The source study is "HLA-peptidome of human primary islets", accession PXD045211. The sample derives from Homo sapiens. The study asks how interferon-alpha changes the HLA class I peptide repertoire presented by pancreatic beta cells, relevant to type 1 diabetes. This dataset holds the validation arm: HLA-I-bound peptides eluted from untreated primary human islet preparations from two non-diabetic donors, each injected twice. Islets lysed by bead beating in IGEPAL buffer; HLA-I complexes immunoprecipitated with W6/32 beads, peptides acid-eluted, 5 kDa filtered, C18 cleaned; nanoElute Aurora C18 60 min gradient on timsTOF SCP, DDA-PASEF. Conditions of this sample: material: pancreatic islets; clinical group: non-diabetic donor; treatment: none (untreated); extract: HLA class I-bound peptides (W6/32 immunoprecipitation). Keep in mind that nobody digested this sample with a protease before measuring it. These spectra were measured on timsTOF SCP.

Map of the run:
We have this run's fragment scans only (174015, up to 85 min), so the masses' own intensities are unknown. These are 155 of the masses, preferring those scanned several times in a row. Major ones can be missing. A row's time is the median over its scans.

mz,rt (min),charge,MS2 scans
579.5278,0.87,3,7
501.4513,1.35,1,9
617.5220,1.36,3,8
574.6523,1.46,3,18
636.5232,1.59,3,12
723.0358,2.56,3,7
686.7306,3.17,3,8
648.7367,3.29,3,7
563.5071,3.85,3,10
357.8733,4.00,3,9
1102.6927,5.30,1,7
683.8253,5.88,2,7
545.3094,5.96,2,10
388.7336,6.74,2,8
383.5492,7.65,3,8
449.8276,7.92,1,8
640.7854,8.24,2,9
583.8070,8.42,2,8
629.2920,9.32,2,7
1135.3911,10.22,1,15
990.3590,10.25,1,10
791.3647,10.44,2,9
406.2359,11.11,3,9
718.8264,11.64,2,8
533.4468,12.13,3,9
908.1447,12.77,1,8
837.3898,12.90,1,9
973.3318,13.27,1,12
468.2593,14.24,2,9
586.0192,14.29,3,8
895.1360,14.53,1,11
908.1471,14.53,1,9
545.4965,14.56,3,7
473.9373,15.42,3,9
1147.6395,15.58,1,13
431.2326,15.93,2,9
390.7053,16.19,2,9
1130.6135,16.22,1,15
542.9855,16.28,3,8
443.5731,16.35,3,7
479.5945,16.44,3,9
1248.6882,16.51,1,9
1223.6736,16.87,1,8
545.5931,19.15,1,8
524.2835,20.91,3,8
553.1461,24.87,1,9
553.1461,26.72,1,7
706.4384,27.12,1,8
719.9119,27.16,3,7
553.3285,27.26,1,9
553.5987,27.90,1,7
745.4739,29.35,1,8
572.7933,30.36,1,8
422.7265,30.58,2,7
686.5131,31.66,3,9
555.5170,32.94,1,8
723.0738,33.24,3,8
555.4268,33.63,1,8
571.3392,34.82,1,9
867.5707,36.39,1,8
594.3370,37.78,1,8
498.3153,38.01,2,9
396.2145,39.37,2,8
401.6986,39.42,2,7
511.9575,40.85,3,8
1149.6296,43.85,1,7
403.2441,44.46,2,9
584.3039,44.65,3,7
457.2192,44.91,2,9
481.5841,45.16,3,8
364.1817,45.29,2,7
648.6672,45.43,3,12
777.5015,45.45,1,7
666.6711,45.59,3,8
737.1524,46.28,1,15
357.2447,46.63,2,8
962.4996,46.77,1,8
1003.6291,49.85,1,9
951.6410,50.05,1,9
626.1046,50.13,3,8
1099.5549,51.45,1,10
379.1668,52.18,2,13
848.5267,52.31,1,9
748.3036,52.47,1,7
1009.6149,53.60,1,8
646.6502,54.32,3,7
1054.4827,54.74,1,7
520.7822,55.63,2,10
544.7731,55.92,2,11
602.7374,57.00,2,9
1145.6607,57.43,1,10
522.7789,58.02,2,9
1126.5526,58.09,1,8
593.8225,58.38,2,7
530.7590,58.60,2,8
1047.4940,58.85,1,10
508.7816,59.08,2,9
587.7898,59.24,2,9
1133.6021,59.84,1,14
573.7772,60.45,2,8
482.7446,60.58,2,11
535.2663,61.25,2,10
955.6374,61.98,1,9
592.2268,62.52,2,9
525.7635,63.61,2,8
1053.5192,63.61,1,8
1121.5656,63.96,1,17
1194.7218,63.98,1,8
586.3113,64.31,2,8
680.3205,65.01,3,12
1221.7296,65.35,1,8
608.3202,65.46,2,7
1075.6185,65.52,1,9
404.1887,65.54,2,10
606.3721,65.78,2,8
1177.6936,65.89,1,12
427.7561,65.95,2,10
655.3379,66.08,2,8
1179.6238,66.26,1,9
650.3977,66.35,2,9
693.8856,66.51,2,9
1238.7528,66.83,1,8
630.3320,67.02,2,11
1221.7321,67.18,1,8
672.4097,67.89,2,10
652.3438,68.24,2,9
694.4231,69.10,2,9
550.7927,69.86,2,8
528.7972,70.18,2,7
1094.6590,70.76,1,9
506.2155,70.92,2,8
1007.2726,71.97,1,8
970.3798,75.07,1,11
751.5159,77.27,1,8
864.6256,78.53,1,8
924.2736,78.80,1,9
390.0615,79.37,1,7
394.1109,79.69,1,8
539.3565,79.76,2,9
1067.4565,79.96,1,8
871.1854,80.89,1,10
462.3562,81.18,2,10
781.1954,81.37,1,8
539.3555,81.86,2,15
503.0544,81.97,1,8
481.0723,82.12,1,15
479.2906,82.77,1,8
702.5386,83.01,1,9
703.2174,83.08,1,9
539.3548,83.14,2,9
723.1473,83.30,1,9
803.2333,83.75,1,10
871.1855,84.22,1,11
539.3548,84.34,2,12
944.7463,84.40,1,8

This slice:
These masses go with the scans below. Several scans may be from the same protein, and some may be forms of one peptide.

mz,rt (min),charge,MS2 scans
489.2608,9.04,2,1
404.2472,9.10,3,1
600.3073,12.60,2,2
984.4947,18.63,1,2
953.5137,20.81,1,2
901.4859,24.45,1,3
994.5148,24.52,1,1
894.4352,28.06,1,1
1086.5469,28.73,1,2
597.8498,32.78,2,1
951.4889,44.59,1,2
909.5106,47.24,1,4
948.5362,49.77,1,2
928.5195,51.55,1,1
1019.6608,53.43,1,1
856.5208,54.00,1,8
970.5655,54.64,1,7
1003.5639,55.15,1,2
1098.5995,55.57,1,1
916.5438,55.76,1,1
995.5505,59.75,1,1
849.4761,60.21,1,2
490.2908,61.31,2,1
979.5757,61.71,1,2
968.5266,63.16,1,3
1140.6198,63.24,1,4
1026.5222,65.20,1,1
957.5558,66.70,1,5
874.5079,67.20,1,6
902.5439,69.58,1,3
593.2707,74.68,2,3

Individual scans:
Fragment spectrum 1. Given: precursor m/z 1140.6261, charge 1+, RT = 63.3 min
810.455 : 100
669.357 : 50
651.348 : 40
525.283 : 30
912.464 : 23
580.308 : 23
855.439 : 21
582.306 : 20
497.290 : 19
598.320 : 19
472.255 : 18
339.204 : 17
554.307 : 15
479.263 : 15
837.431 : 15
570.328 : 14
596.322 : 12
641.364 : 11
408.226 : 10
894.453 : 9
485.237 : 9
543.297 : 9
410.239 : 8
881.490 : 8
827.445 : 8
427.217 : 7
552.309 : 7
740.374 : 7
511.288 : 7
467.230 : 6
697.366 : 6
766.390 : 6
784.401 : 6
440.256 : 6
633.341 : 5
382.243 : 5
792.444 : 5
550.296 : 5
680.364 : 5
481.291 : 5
Sequence: ATSAPGLAWGPL
Reliability: 0.99
Protein: Tumor necrosis factor receptor superfamily member 3 (LTBR, P36941)
Marked peaks: 472.255 = y4, 543.297 = y5, 810.455 = y8, 881.490 = y9, 485.237 = b6, 598.320 = b7, 669.357 = b8, 855.439 = b9, 912.464 = b10, 467.230 = b6-H2O, 580.308 = b7-H2O, 651.348 = b8-H2O, 837.431 = b9-H2O, 894.453 = b10-H2O, 570.328 = a7, 641.364 = a8, 827.445 = a9, 339.204 = int(APGL), 525.283 = int(PGLAW), 582.306 = int(PGLAWG)

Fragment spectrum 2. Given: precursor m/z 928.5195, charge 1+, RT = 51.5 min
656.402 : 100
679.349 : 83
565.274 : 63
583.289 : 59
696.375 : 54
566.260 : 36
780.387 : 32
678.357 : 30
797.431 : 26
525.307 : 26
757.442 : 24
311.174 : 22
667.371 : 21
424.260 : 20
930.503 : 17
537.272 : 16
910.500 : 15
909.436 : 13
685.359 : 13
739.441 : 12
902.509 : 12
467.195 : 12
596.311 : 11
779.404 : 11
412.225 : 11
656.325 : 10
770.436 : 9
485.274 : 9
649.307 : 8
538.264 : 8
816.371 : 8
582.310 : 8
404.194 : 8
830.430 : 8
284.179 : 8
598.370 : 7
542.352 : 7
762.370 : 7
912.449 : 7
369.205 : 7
Sequence: GNTPNVLTL
Reliability: 0.99
Protein: Apolipoprotein L2 (APOL2, Q9BQE5)
Marked peaks: 656.402 = y6, 757.442 = y7, 583.289 = b6, 696.375 = b7, 797.431 = b8, 739.441 = y7-H2O, 467.195 = b5-NH3, 565.274 = b6-H2O, 566.260 = b6-NH3, 678.357 = b7-H2O, 679.349 = b7-NH3, 779.404 = b8-H2O, 780.387 = b8-NH3, 910.500 = precursor-H2O, 311.174 = int(PNV), 412.225 = int(TPNV), 424.260 = int(PNVL), 525.307 = int(PNVLT)

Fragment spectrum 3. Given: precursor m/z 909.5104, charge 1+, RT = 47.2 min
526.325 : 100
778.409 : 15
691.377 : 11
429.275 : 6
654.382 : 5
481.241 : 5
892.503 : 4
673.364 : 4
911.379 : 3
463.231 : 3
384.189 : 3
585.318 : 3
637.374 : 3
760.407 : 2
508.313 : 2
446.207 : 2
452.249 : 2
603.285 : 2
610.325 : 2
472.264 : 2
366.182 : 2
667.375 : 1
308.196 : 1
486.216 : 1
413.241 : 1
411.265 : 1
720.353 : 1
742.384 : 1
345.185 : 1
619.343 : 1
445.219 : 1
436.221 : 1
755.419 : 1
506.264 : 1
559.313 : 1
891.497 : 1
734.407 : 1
Sequence: GPTQPPLSL
Reliability: 0.99
Protein: Protein transport protein Sec16A (SEC16A, O15027)
Marked peaks: 429.275 = y4, 526.325 = y5, 654.382 = y6, 384.189 = b4, 481.241 = b5, 691.377 = b7, 778.409 = b8, 411.265 = y4-H2O, 508.313 = y5-H2O, 366.182 = b4-H2O, 463.231 = b5-H2O, 673.364 = b7-H2O, 760.407 = b8-H2O, 891.497 = precursor-H2O, 308.196 = int(PPL)

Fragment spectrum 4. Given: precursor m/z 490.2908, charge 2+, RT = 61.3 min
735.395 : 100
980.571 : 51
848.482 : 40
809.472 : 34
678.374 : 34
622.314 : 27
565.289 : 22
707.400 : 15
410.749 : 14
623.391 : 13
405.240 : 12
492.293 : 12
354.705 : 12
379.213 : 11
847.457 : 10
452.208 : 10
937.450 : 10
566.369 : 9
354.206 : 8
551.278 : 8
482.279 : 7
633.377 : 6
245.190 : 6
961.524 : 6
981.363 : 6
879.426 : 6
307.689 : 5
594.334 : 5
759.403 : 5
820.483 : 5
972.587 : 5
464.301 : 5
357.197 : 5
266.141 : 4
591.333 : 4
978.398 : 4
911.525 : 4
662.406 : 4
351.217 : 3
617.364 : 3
Sequence: GLWGHALLL
Reliability: 0.99
Protein: Protein transport protein Sec16A (SEC16A, O15027)
Marked peaks: 245.190 = y2, 566.369 = y5, 623.391 = y6, 809.472 = y7, 405.240 = y7++, 357.197 = b3, 551.278 = b5, 622.314 = b6, 735.395 = b7, 848.482 = b8, 707.400 = a7, 820.483 = a8, 379.213 = int(GHAL), 452.208 = int(WGHA)

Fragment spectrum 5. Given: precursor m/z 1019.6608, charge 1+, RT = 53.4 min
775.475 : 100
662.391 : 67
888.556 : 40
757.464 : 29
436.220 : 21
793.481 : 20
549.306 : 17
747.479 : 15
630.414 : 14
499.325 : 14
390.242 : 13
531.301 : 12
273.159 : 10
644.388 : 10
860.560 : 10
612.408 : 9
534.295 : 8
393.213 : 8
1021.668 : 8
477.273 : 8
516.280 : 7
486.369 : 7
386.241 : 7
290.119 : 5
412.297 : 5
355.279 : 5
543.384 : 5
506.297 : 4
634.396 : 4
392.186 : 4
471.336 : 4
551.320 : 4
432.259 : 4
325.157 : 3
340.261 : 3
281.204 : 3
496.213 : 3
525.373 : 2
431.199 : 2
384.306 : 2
Sequence: LIYSGKLLL
Reliability: 0.99
Protein: Homocysteine-responsive endoplasmic reticulum-resident ubiquitin-like domain member 1 protein (HERPUD1, Q15011)
Marked peaks: 486.369 = y4, 543.384 = y5, 630.414 = y6, 793.481 = y7, 390.242 = b3, 477.273 = b4, 534.295 = b5, 662.391 = b6, 775.475 = b7, 888.556 = b8, 340.261 = y3-H2O, 612.408 = y6-H2O, 516.280 = b5-H2O, 644.388 = b6-H2O, 757.464 = b7-H2O, 506.297 = a5, 634.396 = a6, 747.479 = a7, 860.560 = a8, 273.159 = int(SGK), 386.241 = int(SGKL), 412.297 = int(GKLL), 436.220 = int(YSGK)

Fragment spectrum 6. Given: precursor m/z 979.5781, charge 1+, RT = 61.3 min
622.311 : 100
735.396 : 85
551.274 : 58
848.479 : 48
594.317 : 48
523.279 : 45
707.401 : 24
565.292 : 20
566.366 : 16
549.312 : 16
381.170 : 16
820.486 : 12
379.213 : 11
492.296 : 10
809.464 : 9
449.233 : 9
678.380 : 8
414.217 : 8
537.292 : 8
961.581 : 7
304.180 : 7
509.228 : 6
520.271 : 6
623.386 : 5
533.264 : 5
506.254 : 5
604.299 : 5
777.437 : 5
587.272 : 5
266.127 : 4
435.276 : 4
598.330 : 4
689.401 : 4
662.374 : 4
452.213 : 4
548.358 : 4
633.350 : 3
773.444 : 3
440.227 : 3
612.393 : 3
Same neutral mass as scan 4, in a different charge state and at about the same time. Shared peaks include scan 4's b5, b6, b7, b8, y5, y6 and y7.
Sequence: GLWGHALLL
Reliability: 0.99
Protein: Protein transport protein Sec16A (SEC16A, O15027)
Marked peaks: 566.366 = y5, 623.386 = y6, 809.464 = y7, 414.217 = b4, 551.274 = b5, 622.311 = b6, 735.396 = b7, 848.479 = b8, 533.264 = b5-H2O, 604.299 = b6-H2O, 523.279 = a5, 594.317 = a6, 707.401 = a7, 820.486 = a8, 266.127 = int(GHA), 379.213 = int(GHAL), 381.170 = int(WGH), 435.276 = int(HALL)

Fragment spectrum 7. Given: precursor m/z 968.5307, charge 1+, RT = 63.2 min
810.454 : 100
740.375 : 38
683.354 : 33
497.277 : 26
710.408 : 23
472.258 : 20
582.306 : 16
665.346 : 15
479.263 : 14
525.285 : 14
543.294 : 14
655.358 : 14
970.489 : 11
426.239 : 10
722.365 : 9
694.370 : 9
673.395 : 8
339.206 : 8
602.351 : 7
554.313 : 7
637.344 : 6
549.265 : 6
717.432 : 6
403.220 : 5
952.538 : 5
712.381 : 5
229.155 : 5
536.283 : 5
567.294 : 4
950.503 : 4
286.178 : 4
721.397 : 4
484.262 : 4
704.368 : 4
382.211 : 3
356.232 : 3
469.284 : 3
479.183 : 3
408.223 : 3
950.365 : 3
Relative to scan 1, this peptide measures about 172.10 Da lighter. The peaks in common include scan 1's y4, y5 and y8. Moved by the same mass: that scan's b9 to 683.354 (b7 here), b10 to 740.375 (b8 here).
Sequence: SAPGLAWGPL
Reliability: 0.99
Protein: Tumor necrosis factor receptor superfamily member 3 (LTBR, P36941)
Marked peaks: 229.155 = y2, 286.178 = y3, 472.258 = y4, 543.294 = y5, 810.454 = y8, 426.239 = b5, 497.277 = b6, 683.354 = b7, 740.375 = b8, 408.223 = b5-H2O, 479.263 = b6-H2O, 665.346 = b7-H2O, 722.365 = b8-H2O, 469.284 = a6, 655.358 = a7, 712.381 = a8, 339.206 = int(APGL), 525.285 = int(PGLAW), 582.306 = int(PGLAWG)

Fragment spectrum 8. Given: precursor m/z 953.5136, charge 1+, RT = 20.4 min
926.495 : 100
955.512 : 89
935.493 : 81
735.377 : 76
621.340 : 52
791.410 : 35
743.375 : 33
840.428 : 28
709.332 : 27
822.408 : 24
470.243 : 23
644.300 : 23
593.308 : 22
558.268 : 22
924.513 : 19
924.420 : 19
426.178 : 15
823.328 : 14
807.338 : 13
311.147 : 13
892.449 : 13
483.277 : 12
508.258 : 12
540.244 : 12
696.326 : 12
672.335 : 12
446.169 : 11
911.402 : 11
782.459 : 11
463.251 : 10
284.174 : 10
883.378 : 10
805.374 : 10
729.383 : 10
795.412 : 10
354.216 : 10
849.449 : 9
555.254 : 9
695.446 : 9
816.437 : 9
Sequence: IPVSSHNSL
Reliability: 0.99
Protein: Myocyte-specific enhancer factor 2C (MEF2C, Q06413)
Marked peaks: 470.243 = y4, 644.300 = y6, 743.375 = y7, 840.428 = y8, 621.340 = b6, 735.377 = b7, 822.408 = b8, 540.244 = y5-NH3, 805.374 = b8-NH3, 935.493 = precursor-H2O, 426.178 = int(SSHN), 508.258 = int(PVSSH)

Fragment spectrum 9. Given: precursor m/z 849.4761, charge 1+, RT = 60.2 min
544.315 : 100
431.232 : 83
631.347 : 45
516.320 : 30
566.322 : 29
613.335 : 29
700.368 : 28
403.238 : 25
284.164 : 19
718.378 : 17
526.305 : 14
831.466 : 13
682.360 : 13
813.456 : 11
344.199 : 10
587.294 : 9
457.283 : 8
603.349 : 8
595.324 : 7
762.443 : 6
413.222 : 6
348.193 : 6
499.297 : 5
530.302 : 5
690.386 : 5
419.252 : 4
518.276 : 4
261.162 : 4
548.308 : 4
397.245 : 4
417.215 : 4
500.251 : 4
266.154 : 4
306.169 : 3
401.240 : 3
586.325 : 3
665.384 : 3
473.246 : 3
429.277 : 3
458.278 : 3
Sequence: SPVFLSSL
Reliability: 0.99
Protein: Monocarboxylate transporter 2 (SLC16A7, O60669)
Marked peaks: 306.169 = y3, 419.252 = y4, 566.322 = y5, 665.384 = y6, 762.443 = y7, 284.164 = b3, 431.232 = b4, 544.315 = b5, 631.347 = b6, 718.378 = b7, 401.240 = y4-H2O, 548.308 = y5-H2O, 413.222 = b4-H2O, 526.305 = b5-H2O, 613.335 = b6-H2O, 700.368 = b7-H2O, 403.238 = a4, 516.320 = a5, 603.349 = a6, 690.386 = a7, 831.466 = precursor-H2O, 261.162 = int(FL), 344.199 = int(PVF), 348.193 = int(FLS), 457.283 = int(PVFL), 458.278 = int(PVFL) isotope

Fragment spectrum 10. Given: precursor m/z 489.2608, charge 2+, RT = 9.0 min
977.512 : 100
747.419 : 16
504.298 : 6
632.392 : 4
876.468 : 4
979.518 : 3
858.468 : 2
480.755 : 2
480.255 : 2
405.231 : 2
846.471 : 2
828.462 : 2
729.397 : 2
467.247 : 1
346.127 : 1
Sequence: TEDKVRVM
Reliability: 0.99
Protein: Caspase-4 (CASP4, P49662)
Marked peaks: 405.231 = y3, 504.298 = y4, 632.392 = y5, 747.419 = y6, 876.468 = y7, 346.127 = b3, 729.397 = b6, 828.462 = b7, 858.468 = y7-H2O, 480.255 = precursor-H2O++, 480.755 = precursor-NH3++, 977.512 = precursor

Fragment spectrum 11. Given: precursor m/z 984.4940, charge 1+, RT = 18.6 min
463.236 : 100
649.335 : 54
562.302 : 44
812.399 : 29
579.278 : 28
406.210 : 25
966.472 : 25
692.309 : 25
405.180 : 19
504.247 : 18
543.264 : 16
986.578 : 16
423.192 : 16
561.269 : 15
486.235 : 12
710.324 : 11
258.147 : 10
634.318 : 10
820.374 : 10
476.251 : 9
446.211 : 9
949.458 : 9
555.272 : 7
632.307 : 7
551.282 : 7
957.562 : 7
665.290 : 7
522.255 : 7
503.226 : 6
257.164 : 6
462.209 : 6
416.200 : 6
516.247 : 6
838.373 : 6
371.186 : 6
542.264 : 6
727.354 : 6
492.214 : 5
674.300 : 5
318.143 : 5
Sequence: ATYSVGMQK
Reliability: 0.99
Protein: Rhophilin-2 (RHPN2, Q8IUC4) (or a close relative)
Marked peaks: 406.210 = y3, 463.236 = y4, 562.302 = y5, 649.335 = y6, 812.399 = y7, 423.192 = b4, 522.255 = b5, 579.278 = b6, 710.324 = b7, 838.373 = b8, 257.164 = y2-H2O, 446.211 = y4-NH3, 632.307 = y6-NH3, 405.180 = b4-H2O, 504.247 = b5-H2O, 561.269 = b6-H2O, 692.309 = b7-H2O, 820.374 = b8-H2O, 551.282 = a6, 966.472 = precursor-H2O, 416.200 = int(VGMQ)

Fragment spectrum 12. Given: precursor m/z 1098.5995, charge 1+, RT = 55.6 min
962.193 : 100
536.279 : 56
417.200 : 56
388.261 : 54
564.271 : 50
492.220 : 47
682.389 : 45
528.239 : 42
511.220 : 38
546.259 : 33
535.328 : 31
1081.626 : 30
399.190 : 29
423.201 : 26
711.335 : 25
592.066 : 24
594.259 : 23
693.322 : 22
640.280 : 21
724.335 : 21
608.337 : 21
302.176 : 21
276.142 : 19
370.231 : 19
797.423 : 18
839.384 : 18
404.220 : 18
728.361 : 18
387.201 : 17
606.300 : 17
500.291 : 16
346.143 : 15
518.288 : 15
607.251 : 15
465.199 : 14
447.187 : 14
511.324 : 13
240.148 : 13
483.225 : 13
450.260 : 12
Sequence: TVTDFFQKL
Reliability: 0.99
Protein: Rhophilin-2 (RHPN2, Q8IUC4)
Marked peaks: 388.261 = y3, 535.328 = y4, 682.389 = y5, 797.423 = y6, 302.176 = b3, 417.200 = b4, 564.271 = b5, 711.335 = b6, 839.384 = b7, 518.288 = y4-NH3, 399.190 = b4-H2O, 546.259 = b5-H2O, 693.322 = b6-H2O, 536.279 = a5, 423.201 = int(FFQ), 511.220 = int(TDFF)

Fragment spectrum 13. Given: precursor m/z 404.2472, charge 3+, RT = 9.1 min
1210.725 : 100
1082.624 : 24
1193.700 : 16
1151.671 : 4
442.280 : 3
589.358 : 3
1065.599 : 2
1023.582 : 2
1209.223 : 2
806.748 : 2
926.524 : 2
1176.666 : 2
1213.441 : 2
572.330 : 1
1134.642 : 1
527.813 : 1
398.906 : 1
Sequence: RLTAYFRRK
Reliability: 0.90
Protein: ATP-binding cassette sub-family C member 5 (ABCC5, O15440)
Marked peaks: 527.813 = y8++, 442.280 = b4, 589.358 = y4-NH3, 1210.725 = precursor

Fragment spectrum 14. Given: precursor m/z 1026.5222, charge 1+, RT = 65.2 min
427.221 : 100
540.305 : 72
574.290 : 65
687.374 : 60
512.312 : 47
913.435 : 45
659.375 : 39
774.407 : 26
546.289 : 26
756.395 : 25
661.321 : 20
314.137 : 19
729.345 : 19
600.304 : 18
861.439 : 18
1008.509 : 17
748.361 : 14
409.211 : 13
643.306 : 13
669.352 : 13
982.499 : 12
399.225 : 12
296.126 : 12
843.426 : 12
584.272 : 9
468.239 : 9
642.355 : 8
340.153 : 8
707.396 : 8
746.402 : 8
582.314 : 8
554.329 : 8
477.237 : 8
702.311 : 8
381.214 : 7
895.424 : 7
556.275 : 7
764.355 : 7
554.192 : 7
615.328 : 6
Sequence: IPSELFSSF
Reliability: 0.99
Protein: Exportin-4 (XPO4, Q9C0E2)
Marked peaks: 340.153 = y3, 600.304 = y5, 729.345 = y6, 913.435 = y8, 427.221 = b4, 540.305 = b5, 687.374 = b6, 774.407 = b7, 861.439 = b8, 895.424 = y8-H2O, 409.211 = b4-H2O, 756.395 = b7-H2O, 843.426 = b8-H2O, 399.225 = a4, 512.312 = a5, 659.375 = a6, 746.402 = a7, 1008.509 = precursor-H2O, 296.126 = int(PSE-H2O), 314.137 = int(PSE), 477.237 = int(SELF), 574.290 = int(PSELF), 661.321 = int(PSELFS)

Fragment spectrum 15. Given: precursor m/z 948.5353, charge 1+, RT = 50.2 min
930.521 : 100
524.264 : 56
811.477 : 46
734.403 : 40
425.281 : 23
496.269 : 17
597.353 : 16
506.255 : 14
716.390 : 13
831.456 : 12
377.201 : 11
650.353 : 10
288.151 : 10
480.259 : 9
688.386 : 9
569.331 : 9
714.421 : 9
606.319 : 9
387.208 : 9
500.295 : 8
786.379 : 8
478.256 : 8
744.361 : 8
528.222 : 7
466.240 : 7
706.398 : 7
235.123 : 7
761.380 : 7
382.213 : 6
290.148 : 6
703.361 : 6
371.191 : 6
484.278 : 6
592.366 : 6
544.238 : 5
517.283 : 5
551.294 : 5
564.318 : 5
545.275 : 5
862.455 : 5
Sequence: HPAAFPLPV
Reliability: 0.99
Protein: E3 ubiquitin-protein ligase RNF167 (RNF167, Q9H6Y7)
Marked peaks: 425.281 = y4, 714.421 = y7, 811.477 = y8, 235.123 = b2, 377.201 = b4, 524.264 = b5, 734.403 = b7, 831.456 = b8, 506.255 = b5-H2O, 716.390 = b7-H2O, 496.269 = a5, 706.398 = a7, 930.521 = precursor-H2O, 290.148 = int(AAF), 387.208 = int(PAAF)

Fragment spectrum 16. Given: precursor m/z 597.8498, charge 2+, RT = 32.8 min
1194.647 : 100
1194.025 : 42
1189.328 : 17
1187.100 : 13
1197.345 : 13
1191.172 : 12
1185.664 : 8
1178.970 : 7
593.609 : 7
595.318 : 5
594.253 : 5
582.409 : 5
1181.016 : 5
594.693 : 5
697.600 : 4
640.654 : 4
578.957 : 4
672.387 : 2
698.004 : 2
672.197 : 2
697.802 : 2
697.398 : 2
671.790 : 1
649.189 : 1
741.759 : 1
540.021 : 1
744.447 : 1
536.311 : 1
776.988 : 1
Sequence: not identified

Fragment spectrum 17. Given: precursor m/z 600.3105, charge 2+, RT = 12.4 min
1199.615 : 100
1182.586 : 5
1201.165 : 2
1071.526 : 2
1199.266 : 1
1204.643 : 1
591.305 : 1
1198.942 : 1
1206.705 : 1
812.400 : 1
Sequence: KSATYSVGMQK
Reliability: 0.60
Protein: Rhophilin-2 (RHPN2, Q8IUC4) (or a close relative), if the peptide is right
Marked peaks: 812.400 = y7, 1071.526 = y10, 591.305 = precursor-H2O++, 1199.615 = precursor

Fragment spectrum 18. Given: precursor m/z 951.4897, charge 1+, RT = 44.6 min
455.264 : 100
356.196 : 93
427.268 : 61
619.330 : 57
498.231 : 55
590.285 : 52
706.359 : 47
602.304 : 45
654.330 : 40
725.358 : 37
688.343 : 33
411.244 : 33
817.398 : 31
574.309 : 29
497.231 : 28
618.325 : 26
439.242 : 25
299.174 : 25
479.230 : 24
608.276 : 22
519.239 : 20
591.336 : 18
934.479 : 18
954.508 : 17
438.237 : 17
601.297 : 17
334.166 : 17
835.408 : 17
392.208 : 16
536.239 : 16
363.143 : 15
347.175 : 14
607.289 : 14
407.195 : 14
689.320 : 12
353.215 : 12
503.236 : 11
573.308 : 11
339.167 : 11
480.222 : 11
Sequence: NLAGVYSEV
Reliability: 0.99
Protein: Developmentally-regulated GTP-binding protein 1 (DRG1, Q9Y295)
Marked peaks: 334.166 = y3, 497.231 = y4, 299.174 = b3, 356.196 = b4, 455.264 = b5, 618.325 = b6, 479.230 = y4-H2O, 706.359 = y7-H2O, 339.167 = b4-NH3, 438.237 = b5-NH3, 601.297 = b6-NH3, 688.343 = b7-NH3, 817.398 = b8-NH3, 427.268 = a5, 934.479 = precursor-NH3, 407.195 = int(GVYS)

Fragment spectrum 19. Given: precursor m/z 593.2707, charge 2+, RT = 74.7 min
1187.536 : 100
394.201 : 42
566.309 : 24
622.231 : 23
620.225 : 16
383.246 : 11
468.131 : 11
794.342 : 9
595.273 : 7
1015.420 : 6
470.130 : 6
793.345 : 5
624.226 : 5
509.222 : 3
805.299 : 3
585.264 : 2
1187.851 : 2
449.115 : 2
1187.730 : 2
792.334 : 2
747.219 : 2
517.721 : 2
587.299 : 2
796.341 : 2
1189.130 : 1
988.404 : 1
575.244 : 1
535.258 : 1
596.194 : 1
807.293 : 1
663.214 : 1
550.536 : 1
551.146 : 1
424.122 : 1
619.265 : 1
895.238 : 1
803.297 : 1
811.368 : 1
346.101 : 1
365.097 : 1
Sequence: unknown

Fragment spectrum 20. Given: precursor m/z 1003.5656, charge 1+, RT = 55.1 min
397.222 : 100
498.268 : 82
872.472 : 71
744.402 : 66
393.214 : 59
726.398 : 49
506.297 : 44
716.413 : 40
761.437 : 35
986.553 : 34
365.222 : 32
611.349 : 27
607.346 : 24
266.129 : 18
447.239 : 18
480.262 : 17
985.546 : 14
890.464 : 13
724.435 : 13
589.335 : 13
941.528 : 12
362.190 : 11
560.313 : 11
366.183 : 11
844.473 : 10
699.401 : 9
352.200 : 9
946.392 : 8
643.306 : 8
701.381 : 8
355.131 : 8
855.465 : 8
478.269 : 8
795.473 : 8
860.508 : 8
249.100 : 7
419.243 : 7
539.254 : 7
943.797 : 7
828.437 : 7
Sequence: (-17.03)-QPALLTHQL
Reliability: 0.99
Protein: Serine/threonine-protein kinase SIK3 (SIK3, Q9Y2K2)
Marked peaks: 397.222 = y3, 498.268 = y4, 611.349 = y5, 724.435 = y6, 795.473 = y7, 393.214 = b4, 506.297 = b5, 607.346 = b6, 744.402 = b7, 872.472 = b8, 480.262 = y4-H2O, 589.335 = b6-H2O, 726.398 = b7-H2O, 365.222 = a4, 716.413 = a7, 844.473 = a8, 985.546 = precursor-H2O, 266.129 = int(HQ), 352.200 = int(LTH)

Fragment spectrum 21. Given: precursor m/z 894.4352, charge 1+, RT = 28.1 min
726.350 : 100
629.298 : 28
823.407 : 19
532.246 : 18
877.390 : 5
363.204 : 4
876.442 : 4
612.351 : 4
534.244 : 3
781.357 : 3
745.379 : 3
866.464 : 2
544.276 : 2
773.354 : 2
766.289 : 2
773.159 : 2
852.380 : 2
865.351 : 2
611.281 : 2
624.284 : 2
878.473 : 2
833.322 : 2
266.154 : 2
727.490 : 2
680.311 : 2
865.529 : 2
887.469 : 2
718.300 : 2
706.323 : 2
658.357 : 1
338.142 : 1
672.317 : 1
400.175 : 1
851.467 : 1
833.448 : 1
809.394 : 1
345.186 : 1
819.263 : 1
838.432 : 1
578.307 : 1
Sequence: APPPPPTSM
Reliability: 0.99
Protein: Protein transport protein Sec16A (SEC16A, O15027)
Marked peaks: 338.142 = y3, 532.246 = y5, 629.298 = y6, 726.350 = y7, 823.407 = y8, 266.154 = b3, 363.204 = b4, 658.357 = b7, 745.379 = b8, 611.281 = y6-H2O, 876.442 = precursor-H2O

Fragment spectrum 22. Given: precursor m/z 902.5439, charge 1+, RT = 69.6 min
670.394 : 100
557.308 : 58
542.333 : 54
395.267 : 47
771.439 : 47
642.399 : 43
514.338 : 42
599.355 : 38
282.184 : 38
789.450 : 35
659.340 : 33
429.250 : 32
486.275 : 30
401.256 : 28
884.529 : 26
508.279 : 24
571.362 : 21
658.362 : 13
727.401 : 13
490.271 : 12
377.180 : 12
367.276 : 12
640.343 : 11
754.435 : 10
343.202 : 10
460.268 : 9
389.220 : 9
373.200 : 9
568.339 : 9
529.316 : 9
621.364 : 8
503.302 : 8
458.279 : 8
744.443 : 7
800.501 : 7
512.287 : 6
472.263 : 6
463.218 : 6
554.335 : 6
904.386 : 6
Sequence: LPALFGATL
Reliability: 0.99
Protein: E3 ubiquitin-protein ligase RNF167 (RNF167, Q9H6Y7)
Marked peaks: 508.279 = y5, 621.364 = y6, 789.450 = y8, 282.184 = b3, 395.267 = b4, 542.333 = b5, 599.355 = b6, 670.394 = b7, 771.439 = b8, 343.202 = y4-H2O, 490.271 = y5-H2O, 367.276 = a4, 514.338 = a5, 571.362 = a6, 642.399 = a7, 884.529 = precursor-H2O, 377.180 = int(FGAT), 389.220 = int(ALFG), 429.250 = int(PALF), 486.275 = int(PALFG), 557.308 = int(PALFGA)

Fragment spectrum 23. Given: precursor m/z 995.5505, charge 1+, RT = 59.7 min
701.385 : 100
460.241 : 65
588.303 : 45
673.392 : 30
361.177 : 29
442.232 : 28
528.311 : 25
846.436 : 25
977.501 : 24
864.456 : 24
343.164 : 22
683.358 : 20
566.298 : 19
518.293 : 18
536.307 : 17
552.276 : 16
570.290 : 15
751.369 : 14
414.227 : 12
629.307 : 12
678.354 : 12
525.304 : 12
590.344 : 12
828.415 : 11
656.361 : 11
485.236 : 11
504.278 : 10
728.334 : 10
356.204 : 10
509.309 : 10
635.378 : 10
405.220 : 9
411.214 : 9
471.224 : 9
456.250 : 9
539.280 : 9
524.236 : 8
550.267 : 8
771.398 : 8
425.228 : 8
Sequence: SSSVVQLYL
Reliability: 0.98
Protein: Monocarboxylate transporter 2 (SLC16A7, O60669)
Marked peaks: 536.307 = y4, 635.378 = y5, 361.177 = b4, 460.241 = b5, 588.303 = b6, 701.385 = b7, 864.456 = b8, 518.293 = y4-H2O, 343.164 = b4-H2O, 442.232 = b5-H2O, 570.290 = b6-H2O, 683.358 = b7-H2O, 846.436 = b8-H2O, 673.392 = a7, 405.220 = int(QLY), 504.278 = int(VQLY)

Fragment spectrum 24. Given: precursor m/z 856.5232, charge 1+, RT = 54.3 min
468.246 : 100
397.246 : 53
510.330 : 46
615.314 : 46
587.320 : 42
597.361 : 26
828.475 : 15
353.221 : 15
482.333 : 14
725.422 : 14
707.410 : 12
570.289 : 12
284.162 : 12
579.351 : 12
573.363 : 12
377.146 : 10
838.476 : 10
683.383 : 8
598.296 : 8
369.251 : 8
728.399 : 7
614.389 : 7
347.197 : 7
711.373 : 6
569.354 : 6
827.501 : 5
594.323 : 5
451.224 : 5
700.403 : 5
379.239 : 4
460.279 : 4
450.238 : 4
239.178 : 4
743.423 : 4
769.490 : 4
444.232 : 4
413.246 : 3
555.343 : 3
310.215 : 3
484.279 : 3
Sequence: SPVLISQL
Reliability: 0.99
Protein: Protein transport protein Sec16A (SEC16A, O15027)
Marked peaks: 347.197 = y3, 460.279 = y4, 573.363 = y5, 769.490 = y7, 284.162 = b3, 397.246 = b4, 510.330 = b5, 597.361 = b6, 725.422 = b7, 379.239 = b4-H2O, 579.351 = b6-H2O, 707.410 = b7-H2O, 369.251 = a4, 482.333 = a5, 310.215 = int(PVL)

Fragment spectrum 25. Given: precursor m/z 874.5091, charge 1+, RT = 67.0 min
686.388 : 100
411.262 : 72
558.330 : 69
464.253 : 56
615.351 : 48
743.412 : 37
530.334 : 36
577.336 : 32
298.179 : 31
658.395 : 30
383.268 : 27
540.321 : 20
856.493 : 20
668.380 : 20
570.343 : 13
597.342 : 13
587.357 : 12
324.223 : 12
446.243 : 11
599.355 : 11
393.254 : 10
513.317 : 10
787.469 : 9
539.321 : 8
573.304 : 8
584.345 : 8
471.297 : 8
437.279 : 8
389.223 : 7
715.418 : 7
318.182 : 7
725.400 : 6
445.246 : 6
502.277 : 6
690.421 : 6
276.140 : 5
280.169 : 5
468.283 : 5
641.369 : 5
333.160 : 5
Sequence: SPLLFGAGL
Reliability: 0.99
Protein: Transmembrane emp24 domain-containing protein 6 (TMED6, Q8WW62)
Marked peaks: 464.253 = y5, 577.336 = y6, 690.421 = y7, 787.469 = y8, 298.179 = b3, 411.262 = b4, 558.330 = b5, 615.351 = b6, 686.388 = b7, 743.412 = b8, 393.254 = b4-H2O, 540.321 = b5-H2O, 597.342 = b6-H2O, 668.380 = b7-H2O, 725.400 = b8-H2O, 383.268 = a4, 530.334 = a5, 587.357 = a6, 658.395 = a7, 715.418 = a8, 856.493 = precursor-H2O, 276.140 = int(FGA), 318.182 = int(LFG), 333.160 = int(FGAG), 389.223 = int(LFGA), 471.297 = int(PLLF), 599.355 = int(PLLFGA)

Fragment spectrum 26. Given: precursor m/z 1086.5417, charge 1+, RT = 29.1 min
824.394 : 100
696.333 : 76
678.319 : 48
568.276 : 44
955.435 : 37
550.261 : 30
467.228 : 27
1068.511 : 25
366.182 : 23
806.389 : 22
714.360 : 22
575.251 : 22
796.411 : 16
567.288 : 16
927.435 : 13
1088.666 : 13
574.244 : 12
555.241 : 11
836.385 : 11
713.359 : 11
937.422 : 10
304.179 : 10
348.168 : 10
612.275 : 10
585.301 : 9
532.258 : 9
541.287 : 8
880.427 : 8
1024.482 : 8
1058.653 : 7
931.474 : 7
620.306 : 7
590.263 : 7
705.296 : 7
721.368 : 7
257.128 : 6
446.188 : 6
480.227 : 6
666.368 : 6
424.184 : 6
Sequence: HLDTTQQMI
Reliability: 0.99
Protein: Dynactin subunit 2 (DCTN2, Q13561)
Marked peaks: 620.306 = y5, 836.385 = y7, 366.182 = b3, 467.228 = b4, 568.276 = b5, 696.333 = b6, 824.394 = b7, 955.435 = b8, 550.261 = b5-H2O, 678.319 = b6-H2O, 806.389 = b7-H2O, 937.422 = b8-H2O, 927.435 = a8, 1068.511 = precursor-H2O, 257.128 = int(QQ), 446.188 = int(DTTQ)

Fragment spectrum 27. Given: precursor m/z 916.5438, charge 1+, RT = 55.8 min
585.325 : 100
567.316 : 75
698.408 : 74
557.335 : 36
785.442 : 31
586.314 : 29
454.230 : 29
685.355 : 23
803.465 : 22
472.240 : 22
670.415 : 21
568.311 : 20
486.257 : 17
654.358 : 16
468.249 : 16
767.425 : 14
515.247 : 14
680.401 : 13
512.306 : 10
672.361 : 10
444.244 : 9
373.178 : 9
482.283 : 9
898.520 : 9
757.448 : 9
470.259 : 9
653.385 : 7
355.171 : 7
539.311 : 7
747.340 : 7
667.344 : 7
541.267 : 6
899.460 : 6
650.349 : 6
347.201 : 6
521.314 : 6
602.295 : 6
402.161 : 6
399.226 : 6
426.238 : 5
Sequence: IPTSSVLSL
Reliability: 0.75
Competing matches: EIKDVLSL - 0.25
Protein: Protein transport protein Sec16A (SEC16A, O15027), if the peptide is right
Marked peaks, assuming the first: 399.226 = b4, 486.257 = b5, 585.325 = b6, 698.408 = b7, 785.442 = b8, 468.249 = b5-H2O, 567.316 = b6-H2O, 680.401 = b7-H2O, 767.425 = b8-H2O, 557.335 = a6, 670.415 = a7, 757.448 = a8, 898.520 = precursor-H2O, 373.178 = int(PTSS), 472.240 = int(PTSSV), 568.311 = b6-H2O isotope

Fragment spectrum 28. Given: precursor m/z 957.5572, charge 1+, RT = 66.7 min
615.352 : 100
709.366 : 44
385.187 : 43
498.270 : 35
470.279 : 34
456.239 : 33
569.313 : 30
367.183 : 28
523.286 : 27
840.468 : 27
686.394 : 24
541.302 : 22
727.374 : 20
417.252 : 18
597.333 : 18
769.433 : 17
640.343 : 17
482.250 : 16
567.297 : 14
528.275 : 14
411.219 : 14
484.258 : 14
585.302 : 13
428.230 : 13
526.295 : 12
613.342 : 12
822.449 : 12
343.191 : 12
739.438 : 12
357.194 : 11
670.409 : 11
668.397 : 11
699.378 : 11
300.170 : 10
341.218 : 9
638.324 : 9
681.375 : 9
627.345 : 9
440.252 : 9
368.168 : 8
Sequence: SLAAPTWLV
Reliability: 0.99
Protein: Protein transport protein Sec16A (SEC16A, O15027)
Marked peaks: 417.252 = y3, 615.352 = y5, 686.394 = y6, 440.252 = b5, 541.302 = b6, 727.374 = b7, 840.468 = b8, 597.333 = y5-H2O, 523.286 = b6-H2O, 709.366 = b7-H2O, 822.449 = b8-H2O, 699.378 = a7, 300.170 = int(WL), 367.183 = int(PTW-H2O), 385.187 = int(PTW), 498.270 = int(PTWL)

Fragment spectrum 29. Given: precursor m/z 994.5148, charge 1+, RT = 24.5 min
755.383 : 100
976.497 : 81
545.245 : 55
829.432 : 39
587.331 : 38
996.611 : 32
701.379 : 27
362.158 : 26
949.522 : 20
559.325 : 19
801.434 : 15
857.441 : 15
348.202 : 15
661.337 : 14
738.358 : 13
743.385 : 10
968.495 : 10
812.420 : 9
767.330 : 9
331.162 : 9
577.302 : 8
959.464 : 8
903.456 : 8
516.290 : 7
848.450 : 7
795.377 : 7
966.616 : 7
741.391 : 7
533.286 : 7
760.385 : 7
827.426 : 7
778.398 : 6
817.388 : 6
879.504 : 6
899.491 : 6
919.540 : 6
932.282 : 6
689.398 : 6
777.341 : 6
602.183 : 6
Sequence: APAPIHNQF
Reliability: 0.99
Protein: Homocysteine-responsive endoplasmic reticulum-resident ubiquitin-like domain member 1 protein (HERPUD1, Q15011)
Marked peaks: 545.245 = y4, 755.383 = y6, 587.331 = b6, 701.379 = b7, 829.432 = b8, 738.358 = y6-NH3, 801.434 = a8, 976.497 = precursor-H2O, 348.202 = int(PIH), 516.290 = int(PAPIH)

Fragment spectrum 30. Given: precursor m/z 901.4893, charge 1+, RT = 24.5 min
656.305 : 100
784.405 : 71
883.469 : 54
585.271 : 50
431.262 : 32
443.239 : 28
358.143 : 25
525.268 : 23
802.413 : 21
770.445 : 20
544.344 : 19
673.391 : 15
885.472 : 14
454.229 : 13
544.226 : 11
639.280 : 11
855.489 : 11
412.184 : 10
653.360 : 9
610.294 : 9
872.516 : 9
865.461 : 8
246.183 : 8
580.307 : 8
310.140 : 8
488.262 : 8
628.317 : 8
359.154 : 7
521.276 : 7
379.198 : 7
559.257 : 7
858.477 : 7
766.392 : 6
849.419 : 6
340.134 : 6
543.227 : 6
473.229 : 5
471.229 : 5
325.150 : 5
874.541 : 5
Sequence: MPEINAKV
Reliability: 0.99
Protein: Homocysteine-responsive endoplasmic reticulum-resident ubiquitin-like domain member 1 protein (HERPUD1, Q15011)
Marked peaks: 246.183 = y2, 431.262 = y4, 544.344 = y5, 673.391 = y6, 770.445 = y7, 358.143 = b3, 471.229 = b4, 585.271 = b5, 656.305 = b6, 784.405 = b7, 639.280 = b6-NH3, 766.392 = b7-H2O, 443.239 = a4, 628.317 = a6, 883.469 = precursor-H2O, 454.229 = int(PEIN), 525.268 = int(PEINA), 653.360 = int(PEINAK)

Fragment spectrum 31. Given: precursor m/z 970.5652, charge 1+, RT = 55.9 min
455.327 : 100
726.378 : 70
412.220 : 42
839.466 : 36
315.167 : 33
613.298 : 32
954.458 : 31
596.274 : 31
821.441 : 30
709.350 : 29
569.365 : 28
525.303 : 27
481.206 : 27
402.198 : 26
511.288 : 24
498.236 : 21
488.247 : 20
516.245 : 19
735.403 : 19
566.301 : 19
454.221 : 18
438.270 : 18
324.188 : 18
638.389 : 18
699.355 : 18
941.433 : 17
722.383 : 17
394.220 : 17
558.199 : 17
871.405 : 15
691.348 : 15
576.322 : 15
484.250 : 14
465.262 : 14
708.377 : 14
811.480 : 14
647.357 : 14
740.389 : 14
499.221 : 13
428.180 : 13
Sequence: SQVSNPLLI
Reliability: 0.99
Protein: Transmembrane and coiled-coil domain-containing protein 6 (TMCO6, Q96DC7)
Marked peaks: 455.327 = y4, 569.365 = y5, 315.167 = b3, 402.198 = b4, 516.245 = b5, 613.298 = b6, 726.378 = b7, 839.466 = b8, 638.389 = y6-H2O, 498.236 = b5-H2O, 499.221 = b5-NH3, 596.274 = b6-NH3, 708.377 = b7-H2O, 709.350 = b7-NH3, 821.441 = b8-H2O, 488.247 = a5, 811.480 = a8, 412.220 = int(SNPL), 438.270 = int(NPLL)

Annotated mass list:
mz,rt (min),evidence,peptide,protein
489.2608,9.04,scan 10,TEDKVRVM,CASP4
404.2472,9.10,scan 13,RLTAYFRRK,ABCC5
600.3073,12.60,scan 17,KSATYSVGMQK (uncertain),"RHPN2 (or a close relative), if the peptide is right"
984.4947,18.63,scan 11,ATYSVGMQK,RHPN2 (or a close relative)
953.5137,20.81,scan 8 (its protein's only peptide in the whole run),IPVSSHNSL,MEF2C (rests on one peptide)
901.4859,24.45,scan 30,MPEINAKV,HERPUD1
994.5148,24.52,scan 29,APAPIHNQF,HERPUD1
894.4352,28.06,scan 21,APPPPPTSM,SEC16A
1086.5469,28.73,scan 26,HLDTTQQMI,DCTN2
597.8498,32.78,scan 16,unknown,-
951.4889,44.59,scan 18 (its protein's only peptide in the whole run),NLAGVYSEV,DRG1 (rests on one peptide)
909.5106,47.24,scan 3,GPTQPPLSL,SEC16A
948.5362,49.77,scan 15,HPAAFPLPV,RNF167
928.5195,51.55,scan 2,GNTPNVLTL,APOL2
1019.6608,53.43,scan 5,LIYSGKLLL,HERPUD1
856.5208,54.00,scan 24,SPVLISQL,SEC16A
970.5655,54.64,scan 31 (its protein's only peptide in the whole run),SQVSNPLLI,TMCO6 (rests on one peptide)
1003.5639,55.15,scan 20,(-17.03)-QPALLTHQL,SIK3
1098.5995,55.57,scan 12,TVTDFFQKL,RHPN2
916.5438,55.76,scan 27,IPTSSVLSL (uncertain),"SEC16A, if the peptide is right"
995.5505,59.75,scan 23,SSSVVQLYL,SLC16A7
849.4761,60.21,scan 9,SPVFLSSL,SLC16A7
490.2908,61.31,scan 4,GLWGHALLL,SEC16A
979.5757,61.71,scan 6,GLWGHALLL,SEC16A
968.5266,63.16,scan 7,SAPGLAWGPL,LTBR
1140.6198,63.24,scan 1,ATSAPGLAWGPL,LTBR
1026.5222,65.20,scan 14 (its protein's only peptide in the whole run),IPSELFSSF,XPO4 (rests on one peptide)
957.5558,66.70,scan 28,SLAAPTWLV,SEC16A
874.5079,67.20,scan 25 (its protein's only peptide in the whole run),SPLLFGAGL,TMED6 (rests on one peptide)
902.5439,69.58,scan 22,LPALFGATL,RNF167
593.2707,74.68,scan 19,unknown,-

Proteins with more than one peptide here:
- Scans 1 and 7: 2 peptides of Tumor necrosis factor receptor superfamily member 3 (LTBR, P36941). These scans cover residues 6-17 of its 435 residues.
- Scans 3, 4, 6, 21, 24 and 28: 5 peptides of Protein transport protein Sec16A (SEC16A, O15027). These scans cover residues 1641-1649, 1841-1848, 1870-1878, 2074-2082 and 2152-2160 of its 2357 residues. Scan 27 may belong here too.
- Scans 5, 29 and 30: 3 peptides of Homocysteine-responsive endoplasmic reticulum-resident ubiquitin-like domain member 1 protein (HERPUD1, Q15011). These scans cover residues 56-64, 94-101 and 211-219 of its 391 residues.
- Scans 9 and 23: 2 peptides of Monocarboxylate transporter 2 (SLC16A7, O60669). These scans cover residues 106-114 and 154-161 of its 478 residues.
- Scans 11 and 12: 2 peptides of Rhophilin-2 (RHPN2, Q8IUC4). These scans cover residues 491-499 and 605-613 of its 686 residues. 1 of the peptides could also come from a close relative. Scan 17 may belong here too.
- Scans 15 and 22: 2 peptides of E3 ubiquitin-protein ligase RNF167 (RNF167, Q9H6Y7). These scans cover residues 2-10 and 41-49 of its 350 residues.